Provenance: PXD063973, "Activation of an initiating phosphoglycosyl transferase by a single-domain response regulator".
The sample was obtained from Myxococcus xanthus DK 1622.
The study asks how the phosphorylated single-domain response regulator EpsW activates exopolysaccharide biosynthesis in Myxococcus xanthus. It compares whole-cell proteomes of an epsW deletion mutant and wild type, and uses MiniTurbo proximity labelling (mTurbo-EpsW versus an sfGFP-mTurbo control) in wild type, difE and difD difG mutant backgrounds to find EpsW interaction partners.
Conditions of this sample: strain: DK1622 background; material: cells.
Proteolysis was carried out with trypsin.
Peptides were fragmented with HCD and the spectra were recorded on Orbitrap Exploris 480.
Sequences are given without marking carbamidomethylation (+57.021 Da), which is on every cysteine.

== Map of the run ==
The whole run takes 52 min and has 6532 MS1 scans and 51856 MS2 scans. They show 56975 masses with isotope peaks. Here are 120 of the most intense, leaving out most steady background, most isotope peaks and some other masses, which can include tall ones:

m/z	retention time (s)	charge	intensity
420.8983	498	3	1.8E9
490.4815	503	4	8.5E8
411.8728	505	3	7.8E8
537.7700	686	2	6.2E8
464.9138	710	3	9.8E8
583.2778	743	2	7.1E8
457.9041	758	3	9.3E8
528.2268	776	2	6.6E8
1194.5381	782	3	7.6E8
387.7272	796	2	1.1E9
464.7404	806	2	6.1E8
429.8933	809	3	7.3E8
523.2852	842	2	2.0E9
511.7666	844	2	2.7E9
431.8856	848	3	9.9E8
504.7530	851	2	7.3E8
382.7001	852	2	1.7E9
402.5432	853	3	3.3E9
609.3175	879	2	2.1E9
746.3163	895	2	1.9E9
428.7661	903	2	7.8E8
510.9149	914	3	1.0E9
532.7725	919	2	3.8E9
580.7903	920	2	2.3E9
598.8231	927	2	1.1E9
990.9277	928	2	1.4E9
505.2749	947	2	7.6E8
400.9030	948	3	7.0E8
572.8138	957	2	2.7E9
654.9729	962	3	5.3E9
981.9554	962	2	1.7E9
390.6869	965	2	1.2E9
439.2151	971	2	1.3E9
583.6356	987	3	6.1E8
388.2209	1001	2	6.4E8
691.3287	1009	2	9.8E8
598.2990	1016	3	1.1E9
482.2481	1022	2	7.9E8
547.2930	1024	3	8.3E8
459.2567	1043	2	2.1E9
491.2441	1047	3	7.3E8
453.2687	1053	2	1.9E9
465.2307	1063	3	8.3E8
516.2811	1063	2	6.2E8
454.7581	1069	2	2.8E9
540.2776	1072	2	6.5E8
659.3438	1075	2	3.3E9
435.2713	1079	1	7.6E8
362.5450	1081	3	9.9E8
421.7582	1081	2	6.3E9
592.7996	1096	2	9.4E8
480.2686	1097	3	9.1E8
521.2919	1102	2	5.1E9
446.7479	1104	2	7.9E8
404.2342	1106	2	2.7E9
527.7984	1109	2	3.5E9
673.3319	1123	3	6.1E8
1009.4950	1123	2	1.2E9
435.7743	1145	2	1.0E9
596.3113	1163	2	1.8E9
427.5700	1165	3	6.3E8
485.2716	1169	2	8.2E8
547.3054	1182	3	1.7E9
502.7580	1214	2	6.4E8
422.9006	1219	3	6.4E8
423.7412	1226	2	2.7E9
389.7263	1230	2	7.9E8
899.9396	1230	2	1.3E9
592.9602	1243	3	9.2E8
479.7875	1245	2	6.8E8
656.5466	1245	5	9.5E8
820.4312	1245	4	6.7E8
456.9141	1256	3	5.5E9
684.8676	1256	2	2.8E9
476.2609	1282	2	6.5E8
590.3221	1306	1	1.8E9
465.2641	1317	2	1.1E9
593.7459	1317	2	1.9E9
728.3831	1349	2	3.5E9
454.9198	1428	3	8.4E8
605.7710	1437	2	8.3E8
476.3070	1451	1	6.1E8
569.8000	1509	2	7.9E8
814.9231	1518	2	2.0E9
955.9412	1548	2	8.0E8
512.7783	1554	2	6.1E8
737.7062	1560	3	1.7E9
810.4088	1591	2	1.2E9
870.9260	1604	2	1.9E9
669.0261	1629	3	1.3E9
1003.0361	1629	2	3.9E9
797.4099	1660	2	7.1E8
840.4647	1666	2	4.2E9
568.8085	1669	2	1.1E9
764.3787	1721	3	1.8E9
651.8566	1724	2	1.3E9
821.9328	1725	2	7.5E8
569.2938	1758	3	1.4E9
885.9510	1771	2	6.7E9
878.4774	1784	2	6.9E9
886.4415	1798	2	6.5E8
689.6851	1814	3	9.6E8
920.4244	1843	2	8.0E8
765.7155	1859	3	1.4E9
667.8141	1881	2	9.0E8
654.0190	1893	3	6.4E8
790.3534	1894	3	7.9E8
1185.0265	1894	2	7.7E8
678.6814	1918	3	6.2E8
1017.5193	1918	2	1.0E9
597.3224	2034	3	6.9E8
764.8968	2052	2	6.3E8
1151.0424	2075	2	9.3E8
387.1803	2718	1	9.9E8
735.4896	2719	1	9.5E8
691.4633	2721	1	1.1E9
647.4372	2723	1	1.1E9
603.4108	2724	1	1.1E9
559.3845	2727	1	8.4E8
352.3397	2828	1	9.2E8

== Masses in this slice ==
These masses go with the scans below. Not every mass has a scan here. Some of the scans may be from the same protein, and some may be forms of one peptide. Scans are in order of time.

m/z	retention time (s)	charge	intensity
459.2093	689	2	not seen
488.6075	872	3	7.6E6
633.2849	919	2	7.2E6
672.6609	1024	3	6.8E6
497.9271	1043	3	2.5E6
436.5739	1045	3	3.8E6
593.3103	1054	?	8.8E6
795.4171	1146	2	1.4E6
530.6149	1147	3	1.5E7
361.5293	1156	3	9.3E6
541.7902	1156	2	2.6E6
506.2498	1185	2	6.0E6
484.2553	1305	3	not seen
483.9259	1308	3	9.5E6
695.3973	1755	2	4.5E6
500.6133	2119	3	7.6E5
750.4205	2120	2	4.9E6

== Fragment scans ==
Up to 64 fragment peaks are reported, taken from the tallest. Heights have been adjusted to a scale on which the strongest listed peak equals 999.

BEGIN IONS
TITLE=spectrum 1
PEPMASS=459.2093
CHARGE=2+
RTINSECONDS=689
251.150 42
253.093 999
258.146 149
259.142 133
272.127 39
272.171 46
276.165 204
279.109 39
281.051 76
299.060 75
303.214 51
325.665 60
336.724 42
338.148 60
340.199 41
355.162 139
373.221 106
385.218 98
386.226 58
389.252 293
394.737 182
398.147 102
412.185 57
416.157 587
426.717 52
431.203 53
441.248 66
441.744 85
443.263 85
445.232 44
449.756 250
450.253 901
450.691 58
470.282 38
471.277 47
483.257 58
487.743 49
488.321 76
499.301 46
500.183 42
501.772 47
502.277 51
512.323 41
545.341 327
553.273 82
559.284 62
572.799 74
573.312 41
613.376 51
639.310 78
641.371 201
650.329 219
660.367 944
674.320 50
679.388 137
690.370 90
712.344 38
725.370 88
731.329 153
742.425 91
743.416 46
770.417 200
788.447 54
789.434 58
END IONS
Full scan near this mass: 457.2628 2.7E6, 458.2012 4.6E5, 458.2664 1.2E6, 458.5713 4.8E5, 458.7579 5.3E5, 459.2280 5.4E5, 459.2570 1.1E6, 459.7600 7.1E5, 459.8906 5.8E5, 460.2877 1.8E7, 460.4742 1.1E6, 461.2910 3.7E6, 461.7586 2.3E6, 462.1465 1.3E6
Peak assignments:
- y2-NH3, 259.142
- y2, 276.165
- y3, 373.221
- b4-H2O, 398.147
- b4, 416.157
- parent-NH3++, 450.691
- y5, 559.284
- y6, 674.320
- y7, 731.329
Best hit: WGDGEPTR
Confidence: 0.99

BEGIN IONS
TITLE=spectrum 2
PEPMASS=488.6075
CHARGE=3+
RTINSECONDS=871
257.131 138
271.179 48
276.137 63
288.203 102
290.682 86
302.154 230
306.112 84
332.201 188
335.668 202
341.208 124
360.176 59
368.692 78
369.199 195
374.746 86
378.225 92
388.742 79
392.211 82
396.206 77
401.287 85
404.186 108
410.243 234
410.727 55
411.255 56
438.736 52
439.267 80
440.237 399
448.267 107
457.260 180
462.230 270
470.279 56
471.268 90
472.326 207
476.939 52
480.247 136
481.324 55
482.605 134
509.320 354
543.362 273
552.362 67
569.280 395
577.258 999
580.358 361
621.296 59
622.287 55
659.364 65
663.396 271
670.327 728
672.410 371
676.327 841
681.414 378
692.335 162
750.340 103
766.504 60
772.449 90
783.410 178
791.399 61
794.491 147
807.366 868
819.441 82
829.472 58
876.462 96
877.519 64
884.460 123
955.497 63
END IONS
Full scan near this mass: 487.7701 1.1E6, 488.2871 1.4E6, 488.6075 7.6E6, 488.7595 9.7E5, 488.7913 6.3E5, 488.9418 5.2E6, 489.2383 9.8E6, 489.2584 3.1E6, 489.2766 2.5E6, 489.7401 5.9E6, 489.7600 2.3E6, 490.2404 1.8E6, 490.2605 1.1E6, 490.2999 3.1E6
Peak assignments:
- y5-H2O++, 276.137
- b6++, 290.682
- b7-H2O++, 332.201
- y6++, 335.668
- b7++, 341.208
- y3, 369.199
- b8-H2O++, 388.742
- y7++, 392.211
- b9-H2O++, 439.267
- y4, 440.237
- a5, 481.324
- parent-H2O+++, 482.605
- b5, 509.320
- a6, 552.362
- y5, 569.280
- b6, 580.358
- b7-H2O, 663.396
- y6, 670.327
- y7, 783.410
- b8, 794.491
- b9-H2O, 877.519
- y8, 884.460
- y9, 955.497
Best hit: RGPVVATLTEAGHR
Confidence: 0.99
Another precursor seems to contribute: TGM[+15.9949]EAAIIR (2+, m/z 489.26): y2 288.203, b3 306.112, y3 401.287, y4 472.326, y5 543.362, y7 819.441, y8 876.462

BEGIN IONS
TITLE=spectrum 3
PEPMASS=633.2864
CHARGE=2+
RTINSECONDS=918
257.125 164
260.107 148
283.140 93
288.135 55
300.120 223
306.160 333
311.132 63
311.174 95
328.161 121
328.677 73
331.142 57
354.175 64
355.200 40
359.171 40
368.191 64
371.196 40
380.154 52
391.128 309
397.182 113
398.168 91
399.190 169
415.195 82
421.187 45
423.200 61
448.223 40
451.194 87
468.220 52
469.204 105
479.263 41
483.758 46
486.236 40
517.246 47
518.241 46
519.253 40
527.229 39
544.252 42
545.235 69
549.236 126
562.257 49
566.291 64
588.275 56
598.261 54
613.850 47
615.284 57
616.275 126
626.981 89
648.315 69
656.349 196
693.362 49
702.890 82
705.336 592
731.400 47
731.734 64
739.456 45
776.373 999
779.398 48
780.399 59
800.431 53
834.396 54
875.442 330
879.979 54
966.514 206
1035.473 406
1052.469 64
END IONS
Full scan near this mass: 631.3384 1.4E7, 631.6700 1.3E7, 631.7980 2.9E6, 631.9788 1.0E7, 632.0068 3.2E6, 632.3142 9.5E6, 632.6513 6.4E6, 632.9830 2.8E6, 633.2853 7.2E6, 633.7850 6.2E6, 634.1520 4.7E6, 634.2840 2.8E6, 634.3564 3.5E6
Peak assignments:
- internal CV, 260.107
- y2, 306.160
- internal CVA, 331.142
- b3, 391.128
- y3, 421.187
- y9++, 518.241
- y5, 648.315
- y6, 705.336
- y7, 776.373
- y8, 875.442
- y9, 1035.473
Best hit: TECVAGVQDMR
Confidence: 0.99
Another precursor seems to contribute: AAPAAPAAQPKPPAPAPEKPAAAKPAAAPAQAGGR (5+, m/z 633.95): b4 311.174, b6 479.263, y7 656.349, y11 966.514

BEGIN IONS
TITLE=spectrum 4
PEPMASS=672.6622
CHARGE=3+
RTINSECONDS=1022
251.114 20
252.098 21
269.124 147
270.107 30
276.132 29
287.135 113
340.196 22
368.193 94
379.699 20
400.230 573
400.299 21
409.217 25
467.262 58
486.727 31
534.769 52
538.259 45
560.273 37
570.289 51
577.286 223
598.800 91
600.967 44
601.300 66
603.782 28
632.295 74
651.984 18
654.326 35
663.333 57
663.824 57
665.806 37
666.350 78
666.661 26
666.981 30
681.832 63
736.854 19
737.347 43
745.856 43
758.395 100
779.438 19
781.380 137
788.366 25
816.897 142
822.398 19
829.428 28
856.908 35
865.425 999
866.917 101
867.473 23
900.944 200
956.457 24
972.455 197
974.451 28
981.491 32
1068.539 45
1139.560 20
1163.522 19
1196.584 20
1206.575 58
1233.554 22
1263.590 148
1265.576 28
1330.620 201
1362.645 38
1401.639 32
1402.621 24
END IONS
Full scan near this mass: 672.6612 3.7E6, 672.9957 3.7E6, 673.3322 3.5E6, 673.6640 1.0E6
Peak assignments:
- b3-H2O, 269.124
- b3-NH3, 270.107
- b3, 287.135
- internal PAAQ, 368.193
- y3, 400.230
- internal PAAQV, 467.262
- y8++, 486.727
- y16+++, 577.286
- y17+++, 600.967
- y17+++ iso1, 601.300
- y10++, 603.782
- y11++, 632.295
- b7, 654.326
- parent-H2O+++, 666.661
- parent-NH3+++, 666.981
- y12++, 681.832
- y13-H2O++, 736.854
- y13-NH3++, 737.347
- y13++, 745.856
- y14++, 781.380
- y6, 788.366
- y15++, 816.897
- y16-NH3++, 856.908
- y16++, 865.425
- y17++, 900.944
- y8, 972.455
- y10, 1206.575
- y11, 1263.590
- y12, 1362.645
Best hit: NTAPAAQVGPHPSWSDPQR
Confidence: 0.99

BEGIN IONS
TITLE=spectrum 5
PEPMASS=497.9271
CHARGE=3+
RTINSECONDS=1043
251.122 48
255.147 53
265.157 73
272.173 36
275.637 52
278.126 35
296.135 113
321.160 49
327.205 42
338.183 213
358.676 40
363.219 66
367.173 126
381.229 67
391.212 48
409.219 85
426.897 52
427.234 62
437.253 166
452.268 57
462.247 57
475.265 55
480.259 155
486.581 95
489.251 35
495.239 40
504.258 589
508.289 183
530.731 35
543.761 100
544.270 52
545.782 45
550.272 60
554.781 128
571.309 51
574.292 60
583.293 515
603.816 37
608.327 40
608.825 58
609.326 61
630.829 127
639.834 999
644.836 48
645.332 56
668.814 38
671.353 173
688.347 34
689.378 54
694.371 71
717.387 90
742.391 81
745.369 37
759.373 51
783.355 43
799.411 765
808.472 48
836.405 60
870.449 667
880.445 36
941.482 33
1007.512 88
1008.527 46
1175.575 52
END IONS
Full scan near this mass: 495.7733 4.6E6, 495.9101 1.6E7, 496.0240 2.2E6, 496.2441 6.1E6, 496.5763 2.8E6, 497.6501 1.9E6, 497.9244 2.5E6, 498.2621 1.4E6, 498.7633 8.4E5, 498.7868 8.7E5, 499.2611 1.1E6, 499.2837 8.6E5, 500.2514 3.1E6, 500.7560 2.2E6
Peak assignments:
- internal GTH-H2O, 278.126
- internal GTH, 296.135
- y2-NH3, 321.160
- b3, 327.205
- y2, 338.183
- internal GTHA, 367.173
- internal IGTH, 409.219
- y3, 437.253
- y9++, 504.258
- y4, 508.289
- y10-H2O++, 545.782
- y10++, 554.781
- y11-H2O++, 574.292
- y11++, 583.293
- y12-H2O++, 630.829
- y12++, 639.834
- y5, 671.353
- y6, 742.391
- y7, 799.411
- y8, 870.449
- y9, 1007.512
Best hit: NVIGTHAGAYAVYR
Confidence: 0.99

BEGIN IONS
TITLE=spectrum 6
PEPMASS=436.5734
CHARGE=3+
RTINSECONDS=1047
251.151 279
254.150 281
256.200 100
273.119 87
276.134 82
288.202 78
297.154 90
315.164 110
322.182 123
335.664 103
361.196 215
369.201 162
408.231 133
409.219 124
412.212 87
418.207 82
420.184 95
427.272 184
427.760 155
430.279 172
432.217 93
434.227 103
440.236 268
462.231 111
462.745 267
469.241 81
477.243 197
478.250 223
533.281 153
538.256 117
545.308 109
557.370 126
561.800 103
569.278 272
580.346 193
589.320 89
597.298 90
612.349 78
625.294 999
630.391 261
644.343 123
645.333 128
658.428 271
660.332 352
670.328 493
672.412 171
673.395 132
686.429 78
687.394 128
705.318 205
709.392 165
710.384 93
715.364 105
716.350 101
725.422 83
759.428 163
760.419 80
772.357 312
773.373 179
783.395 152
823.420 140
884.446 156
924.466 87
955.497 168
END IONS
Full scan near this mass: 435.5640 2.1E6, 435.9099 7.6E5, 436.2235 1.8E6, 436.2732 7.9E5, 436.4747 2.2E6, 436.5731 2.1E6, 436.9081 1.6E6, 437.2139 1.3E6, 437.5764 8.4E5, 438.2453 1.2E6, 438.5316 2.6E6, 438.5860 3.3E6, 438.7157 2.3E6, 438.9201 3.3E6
Against scan 2, this peptide measures about 156.10 Da lighter. Recurring here: that scan's y3, y4, y5, y6, y6++, y7, y8 and y9.
Peak assignments:
- b3, 254.150
- y5-H2O++, 276.134
- y6++, 335.664
- y3, 369.201
- y8-NH3++, 434.227
- y4, 440.236
- y9-H2O++, 469.241
- y9++, 478.250
- y5, 569.278
- y6, 670.328
- y7, 783.395
- y8, 884.446
- y9, 955.497
Best hit: GPVVATLTEAGHR
Confidence: 0.99
Another precursor seems to contribute: GKEFQDITNETFKGK (4+, m/z 436.22): b3 315.164, b4 462.231, y5 580.346, b6 705.318, y6 709.392

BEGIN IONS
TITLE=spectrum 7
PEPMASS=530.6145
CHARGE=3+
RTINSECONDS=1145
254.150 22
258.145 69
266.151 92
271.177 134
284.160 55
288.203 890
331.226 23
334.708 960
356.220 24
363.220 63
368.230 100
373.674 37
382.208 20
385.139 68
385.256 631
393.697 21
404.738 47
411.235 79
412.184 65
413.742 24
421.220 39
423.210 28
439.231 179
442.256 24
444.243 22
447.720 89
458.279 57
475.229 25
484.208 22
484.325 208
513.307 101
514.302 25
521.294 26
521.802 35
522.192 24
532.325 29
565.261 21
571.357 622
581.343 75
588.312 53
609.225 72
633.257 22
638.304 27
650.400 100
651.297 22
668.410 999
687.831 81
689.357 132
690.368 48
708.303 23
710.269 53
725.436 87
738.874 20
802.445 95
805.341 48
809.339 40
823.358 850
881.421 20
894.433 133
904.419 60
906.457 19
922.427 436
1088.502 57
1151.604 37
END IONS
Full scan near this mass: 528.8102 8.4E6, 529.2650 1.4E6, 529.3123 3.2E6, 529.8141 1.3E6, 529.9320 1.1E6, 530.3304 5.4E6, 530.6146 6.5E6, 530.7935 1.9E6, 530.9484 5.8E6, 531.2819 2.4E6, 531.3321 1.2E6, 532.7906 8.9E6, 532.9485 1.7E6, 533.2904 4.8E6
Peak assignments:
- y2-NH3, 271.177
- b3-H2O, 284.160
- y2, 288.203
- y6++, 334.708
- y3-NH3, 368.230
- internal PDGD, 385.139
- y3, 385.256
- a4, 411.235
- b8++, 412.184
- b4-H2O, 421.220
- b4, 439.231
- internal PDGDV, 484.208
- y4, 484.325
- y5, 571.357
- y6-H2O, 650.400
- y6, 668.410
- y14++, 738.874
- b8-H2O, 805.341
- b8, 823.358
- a9, 894.433
- b9-H2O, 904.419
- b9, 922.427
- b11-H2O, 1088.502
- y11, 1151.604
Best hit: LTSHPDGDVPSVPIR
Confidence: 0.99

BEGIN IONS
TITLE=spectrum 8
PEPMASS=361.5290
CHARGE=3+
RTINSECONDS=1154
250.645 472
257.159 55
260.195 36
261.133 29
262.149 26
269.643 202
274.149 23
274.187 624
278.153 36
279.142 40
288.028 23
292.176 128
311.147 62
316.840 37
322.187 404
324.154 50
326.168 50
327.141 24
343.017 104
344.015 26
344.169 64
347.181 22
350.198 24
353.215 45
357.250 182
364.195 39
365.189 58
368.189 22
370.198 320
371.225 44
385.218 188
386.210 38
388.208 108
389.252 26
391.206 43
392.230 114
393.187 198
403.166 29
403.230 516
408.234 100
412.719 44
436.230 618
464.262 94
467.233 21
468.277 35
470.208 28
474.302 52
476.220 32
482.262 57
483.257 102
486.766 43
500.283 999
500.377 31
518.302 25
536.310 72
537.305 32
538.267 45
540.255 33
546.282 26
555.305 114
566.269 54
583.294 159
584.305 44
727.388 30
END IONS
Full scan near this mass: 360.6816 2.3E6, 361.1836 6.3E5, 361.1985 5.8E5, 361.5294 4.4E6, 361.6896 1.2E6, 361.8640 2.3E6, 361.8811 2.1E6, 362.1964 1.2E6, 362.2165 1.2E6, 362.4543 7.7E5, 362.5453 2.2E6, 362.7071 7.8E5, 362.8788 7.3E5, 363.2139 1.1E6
Peak assignments:
- y4++, 250.645
- y2-NH3, 257.159
- y2, 274.187
- b3, 322.187
- internal PEV, 326.168
- y3-H2O, 385.218
- y3, 403.230
- a4, 408.234
- b4, 436.230
- y4-NH3, 483.257
- y4, 500.283
- a5, 555.305
- b5-NH3, 566.269
- b5, 583.294
Best hit: AHINFPEVR
Confidence: 0.99

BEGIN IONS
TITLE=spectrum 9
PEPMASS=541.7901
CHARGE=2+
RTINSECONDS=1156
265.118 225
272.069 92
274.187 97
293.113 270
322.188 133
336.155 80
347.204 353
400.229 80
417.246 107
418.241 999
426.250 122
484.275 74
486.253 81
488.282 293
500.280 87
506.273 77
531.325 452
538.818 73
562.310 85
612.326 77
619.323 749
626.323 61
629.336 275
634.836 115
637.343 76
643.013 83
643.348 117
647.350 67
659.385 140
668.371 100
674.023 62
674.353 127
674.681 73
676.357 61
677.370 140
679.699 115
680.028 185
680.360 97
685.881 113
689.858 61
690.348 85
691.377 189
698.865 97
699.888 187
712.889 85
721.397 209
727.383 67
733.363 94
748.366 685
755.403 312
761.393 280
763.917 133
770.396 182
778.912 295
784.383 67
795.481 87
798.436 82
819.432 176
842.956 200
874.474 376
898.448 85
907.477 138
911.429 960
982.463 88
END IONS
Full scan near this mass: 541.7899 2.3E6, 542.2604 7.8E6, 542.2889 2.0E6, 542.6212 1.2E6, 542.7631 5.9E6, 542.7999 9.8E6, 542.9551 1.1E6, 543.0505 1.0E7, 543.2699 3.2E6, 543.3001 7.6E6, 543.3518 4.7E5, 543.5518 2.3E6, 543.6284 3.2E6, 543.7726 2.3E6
Same neutral mass as scan 8, in a different charge state and at about the same time. The peaks in common include scan 8's b3, y2 and y4.
Peak assignments:
- y2, 274.187
- b3, 322.188
- y4, 500.280
- y8++, 506.273
- y5-H2O, 629.336
- y5, 647.350
- b6, 680.360
- y6, 761.393
- y7, 874.474
Best hit: AHINFPEVR
Confidence: 0.90
Another precursor seems to contribute: TAYEMALER (2+, m/z 542.26): b3 336.155, y3 417.246, y4 488.282, y5 619.323, y6 748.366, y7 911.429, y8 982.463

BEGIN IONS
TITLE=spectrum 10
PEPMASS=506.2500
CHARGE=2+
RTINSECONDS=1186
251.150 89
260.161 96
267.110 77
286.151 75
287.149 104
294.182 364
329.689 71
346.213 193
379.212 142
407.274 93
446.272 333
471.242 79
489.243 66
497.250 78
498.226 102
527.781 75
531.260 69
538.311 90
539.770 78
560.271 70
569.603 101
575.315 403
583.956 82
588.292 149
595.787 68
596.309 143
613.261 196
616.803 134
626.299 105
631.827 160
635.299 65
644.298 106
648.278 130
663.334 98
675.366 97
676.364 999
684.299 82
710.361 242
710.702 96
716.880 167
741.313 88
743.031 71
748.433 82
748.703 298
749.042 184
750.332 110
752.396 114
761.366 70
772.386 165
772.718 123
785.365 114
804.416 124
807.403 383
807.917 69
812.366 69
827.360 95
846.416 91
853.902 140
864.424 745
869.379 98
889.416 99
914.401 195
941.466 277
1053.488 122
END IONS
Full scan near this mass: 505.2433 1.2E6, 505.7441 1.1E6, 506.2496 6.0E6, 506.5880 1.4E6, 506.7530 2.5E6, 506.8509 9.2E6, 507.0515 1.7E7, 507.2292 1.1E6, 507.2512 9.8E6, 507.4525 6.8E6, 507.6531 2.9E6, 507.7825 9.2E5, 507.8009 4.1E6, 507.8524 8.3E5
Peak assignments:
- y4, 446.272
- parent-H2O++, 497.250
- y5, 575.315
- y6, 676.364
- y7, 807.403
- y8-H2O, 846.416
- y8, 864.424
Best hit: FGMTESALR
Confidence: 0.99

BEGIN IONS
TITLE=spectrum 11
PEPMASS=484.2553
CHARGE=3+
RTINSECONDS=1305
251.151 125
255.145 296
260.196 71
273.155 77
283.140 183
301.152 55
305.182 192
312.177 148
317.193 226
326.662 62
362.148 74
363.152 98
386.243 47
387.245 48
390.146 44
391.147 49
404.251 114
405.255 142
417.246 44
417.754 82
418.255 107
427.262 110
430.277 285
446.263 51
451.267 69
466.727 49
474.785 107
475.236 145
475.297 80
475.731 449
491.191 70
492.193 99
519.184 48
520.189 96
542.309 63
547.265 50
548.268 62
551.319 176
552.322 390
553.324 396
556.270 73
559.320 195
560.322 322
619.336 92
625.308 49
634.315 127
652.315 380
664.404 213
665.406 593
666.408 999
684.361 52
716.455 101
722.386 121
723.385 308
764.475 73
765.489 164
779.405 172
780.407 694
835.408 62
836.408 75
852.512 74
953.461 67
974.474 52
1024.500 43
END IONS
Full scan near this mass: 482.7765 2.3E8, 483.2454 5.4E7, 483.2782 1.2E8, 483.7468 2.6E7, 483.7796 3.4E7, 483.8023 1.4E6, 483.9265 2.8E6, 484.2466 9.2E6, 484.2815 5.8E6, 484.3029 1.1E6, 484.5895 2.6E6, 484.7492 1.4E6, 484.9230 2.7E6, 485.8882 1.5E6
Peak assignments:
- y2, 312.177
- y5++, 326.662
- y10++, 548.268
- y5, 652.315
- y8, 953.461
- y9, 1024.500
Best hit: ALAVAAGMLPQDHR picked at isotope +1
Confidence: 0.50
Close rivals: none of these (0.50)

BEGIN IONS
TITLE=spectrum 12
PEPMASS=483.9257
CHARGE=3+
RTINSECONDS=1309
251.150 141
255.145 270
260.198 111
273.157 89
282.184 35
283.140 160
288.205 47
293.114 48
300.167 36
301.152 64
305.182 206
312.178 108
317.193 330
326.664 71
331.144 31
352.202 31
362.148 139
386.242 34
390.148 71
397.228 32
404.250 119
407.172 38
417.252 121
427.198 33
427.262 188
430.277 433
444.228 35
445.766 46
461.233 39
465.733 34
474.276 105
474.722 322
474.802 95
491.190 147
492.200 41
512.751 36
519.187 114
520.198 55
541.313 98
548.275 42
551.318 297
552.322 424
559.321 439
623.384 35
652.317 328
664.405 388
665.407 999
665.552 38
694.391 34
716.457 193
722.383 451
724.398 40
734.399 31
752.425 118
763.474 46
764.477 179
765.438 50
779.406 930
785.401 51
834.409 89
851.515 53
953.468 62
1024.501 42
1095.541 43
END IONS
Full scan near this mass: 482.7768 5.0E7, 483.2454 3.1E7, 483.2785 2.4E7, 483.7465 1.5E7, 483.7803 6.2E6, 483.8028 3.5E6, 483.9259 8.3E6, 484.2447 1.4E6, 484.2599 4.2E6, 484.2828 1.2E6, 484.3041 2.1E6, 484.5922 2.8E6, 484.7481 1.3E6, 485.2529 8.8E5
Peak assignments:
- y2, 312.178
- y5++, 326.664
- y3, 427.198
- y9++, 512.751
- y10++, 548.275
- y5, 652.317
- y8, 953.468
- y9, 1024.501
- y10, 1095.541
Best hit: ALAVAAGMLPQDHR
Confidence: 0.90
Another precursor seems to contribute: GGSVLFVGTK (2+, m/z 482.78): b4 301.152, y3 305.182, y4 404.250, y5 551.318, y6 664.405, y7 763.474

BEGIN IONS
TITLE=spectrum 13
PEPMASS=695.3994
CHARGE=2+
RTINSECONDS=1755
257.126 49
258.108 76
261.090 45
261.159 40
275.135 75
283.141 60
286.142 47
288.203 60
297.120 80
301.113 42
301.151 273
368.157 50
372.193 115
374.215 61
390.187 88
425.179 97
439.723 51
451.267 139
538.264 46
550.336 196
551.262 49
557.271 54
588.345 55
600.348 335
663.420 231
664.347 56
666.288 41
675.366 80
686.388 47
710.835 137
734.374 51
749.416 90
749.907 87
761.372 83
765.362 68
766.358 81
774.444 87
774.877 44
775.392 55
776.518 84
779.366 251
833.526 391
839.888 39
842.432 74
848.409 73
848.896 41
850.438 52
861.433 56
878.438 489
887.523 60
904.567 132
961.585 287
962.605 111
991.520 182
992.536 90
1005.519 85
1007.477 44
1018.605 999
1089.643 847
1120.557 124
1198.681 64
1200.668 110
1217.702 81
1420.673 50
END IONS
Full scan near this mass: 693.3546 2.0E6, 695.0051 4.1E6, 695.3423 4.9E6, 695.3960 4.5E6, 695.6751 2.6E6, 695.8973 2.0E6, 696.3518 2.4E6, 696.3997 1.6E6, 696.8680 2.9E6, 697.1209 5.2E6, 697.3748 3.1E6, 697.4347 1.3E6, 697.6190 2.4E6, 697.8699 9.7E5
Peak assignments:
- internal QAG, 257.126
- b3-H2O, 283.141
- y2, 288.203
- b3, 301.151
- b4, 372.193
- y3, 451.267
- y4, 550.336
- b7, 557.271
- y5, 663.420
- parent-H2O++, 686.388
- y7, 833.526
- y8, 904.567
- y9, 961.585
- y10, 1018.605
- y11, 1089.643
- y12-NH3, 1200.668
- y12, 1217.702
Best hit: TAQAGGAGLIVYLR
Confidence: 0.99

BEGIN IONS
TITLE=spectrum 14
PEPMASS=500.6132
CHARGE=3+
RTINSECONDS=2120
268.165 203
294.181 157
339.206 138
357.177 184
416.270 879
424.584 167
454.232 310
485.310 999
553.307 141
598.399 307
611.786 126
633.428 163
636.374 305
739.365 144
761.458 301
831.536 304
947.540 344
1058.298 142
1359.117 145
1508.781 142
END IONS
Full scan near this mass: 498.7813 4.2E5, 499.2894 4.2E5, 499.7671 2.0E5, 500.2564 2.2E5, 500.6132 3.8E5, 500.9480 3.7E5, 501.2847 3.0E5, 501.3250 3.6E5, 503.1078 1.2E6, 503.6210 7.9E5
Peak assignments:
- internal LPG, 268.165
- internal PGIA, 339.206
- b4, 357.177
- b5, 454.232
- y5, 485.310
- b6, 553.307
- y6, 598.399
- b7, 739.365
- y7, 761.458
- y8, 947.540
Best hit: AAVDPVWYLPGIAK
Confidence: 0.90

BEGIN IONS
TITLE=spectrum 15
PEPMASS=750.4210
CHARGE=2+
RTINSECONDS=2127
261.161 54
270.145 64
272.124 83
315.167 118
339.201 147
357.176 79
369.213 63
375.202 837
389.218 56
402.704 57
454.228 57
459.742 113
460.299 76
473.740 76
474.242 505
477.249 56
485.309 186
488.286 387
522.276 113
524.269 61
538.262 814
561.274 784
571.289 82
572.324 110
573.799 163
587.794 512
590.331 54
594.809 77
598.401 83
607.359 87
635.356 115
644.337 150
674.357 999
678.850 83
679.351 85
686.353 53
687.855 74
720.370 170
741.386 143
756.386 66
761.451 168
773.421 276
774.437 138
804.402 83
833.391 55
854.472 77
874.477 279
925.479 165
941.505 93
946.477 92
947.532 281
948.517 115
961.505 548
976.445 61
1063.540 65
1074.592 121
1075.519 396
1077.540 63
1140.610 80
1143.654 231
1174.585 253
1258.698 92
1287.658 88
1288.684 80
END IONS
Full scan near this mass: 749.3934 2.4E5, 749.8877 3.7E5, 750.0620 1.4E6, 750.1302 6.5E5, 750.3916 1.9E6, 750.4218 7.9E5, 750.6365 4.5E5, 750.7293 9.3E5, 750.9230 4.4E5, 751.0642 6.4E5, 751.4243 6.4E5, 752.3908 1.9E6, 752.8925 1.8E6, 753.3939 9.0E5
Same neutral mass as scan 14, at another charge and at about the same time. Shared peaks include that scan's b4, b5, y5, y6, y7 and y8.
Peak assignments:
- b4, 357.176
- b5, 454.228
- y5, 485.309
- y10++, 572.324
- y6, 598.401
- y7, 761.451
- y8, 947.532
- y10, 1143.654
- y11, 1258.698
Best hit: AAVDPVWYLPGIAK
Confidence: 0.90
Another precursor seems to contribute: VGDPQQHALEVLSTVLSGQGGR (3+, m/z 750.06): b3 272.124, y5 474.242, y6 561.274, y7 674.357, y8 773.421, b8 833.391, y9 874.477, b9 946.477, y10 961.505, y11 1074.592, b10 1075.519, b11 1174.585, b12 1287.658

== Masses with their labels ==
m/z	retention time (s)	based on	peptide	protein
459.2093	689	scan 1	WGDGEPTR	GTP cyclohydrolase II (Q1DG18)
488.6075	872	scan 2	RGPVVATLTEAGHR	GTP cyclohydrolase II (Q1DG18)
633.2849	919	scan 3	TECVAGVQDMR	GTP cyclohydrolase II (Q1DG18)
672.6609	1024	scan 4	NTAPAAQVGPHPSWSDPQR	GTP cyclohydrolase II (Q1DG18)
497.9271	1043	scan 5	NVIGTHAGAYAVYR	GTP cyclohydrolase II (Q1DG18)
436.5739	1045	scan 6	GPVVATLTEAGHR	GTP cyclohydrolase II (Q1DG18)
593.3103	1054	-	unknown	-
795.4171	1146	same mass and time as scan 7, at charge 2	LTSHPDGDVPSVPIR	GTP cyclohydrolase II (Q1DG18)
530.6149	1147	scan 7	LTSHPDGDVPSVPIR	GTP cyclohydrolase II (Q1DG18)
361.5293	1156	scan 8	AHINFPEVR	GTP cyclohydrolase II (Q1DG18)
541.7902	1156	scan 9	AHINFPEVR	GTP cyclohydrolase II (Q1DG18)
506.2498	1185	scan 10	FGMTESALR	GTP cyclohydrolase II (Q1DG18)
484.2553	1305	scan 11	ALAVAAGMLPQDHR picked at isotope +1 (uncertain)	GTP cyclohydrolase II (Q1DG18), if the peptide is right
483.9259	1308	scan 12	ALAVAAGMLPQDHR	GTP cyclohydrolase II (Q1DG18)
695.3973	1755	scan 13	TAQAGGAGLIVYLR	GTP cyclohydrolase II (Q1DG18)
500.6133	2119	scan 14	AAVDPVWYLPGIAK	GTP cyclohydrolase II (Q1DG18)
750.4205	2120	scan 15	AAVDPVWYLPGIAK	GTP cyclohydrolase II (Q1DG18)

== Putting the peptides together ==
- Scans 1, 2, 3, 4, 5, 6, 7, 8, 9, 10, 12, 13, 14 and 15: 12 peptides of GTP cyclohydrolase II (MXAN_0122, Q1DG18). These scans cover residues 49-113, 118-136, 170-178, 204-217, 219-227, 310-323 and 357-367 of its 454 residues. Scan 11 may belong here too.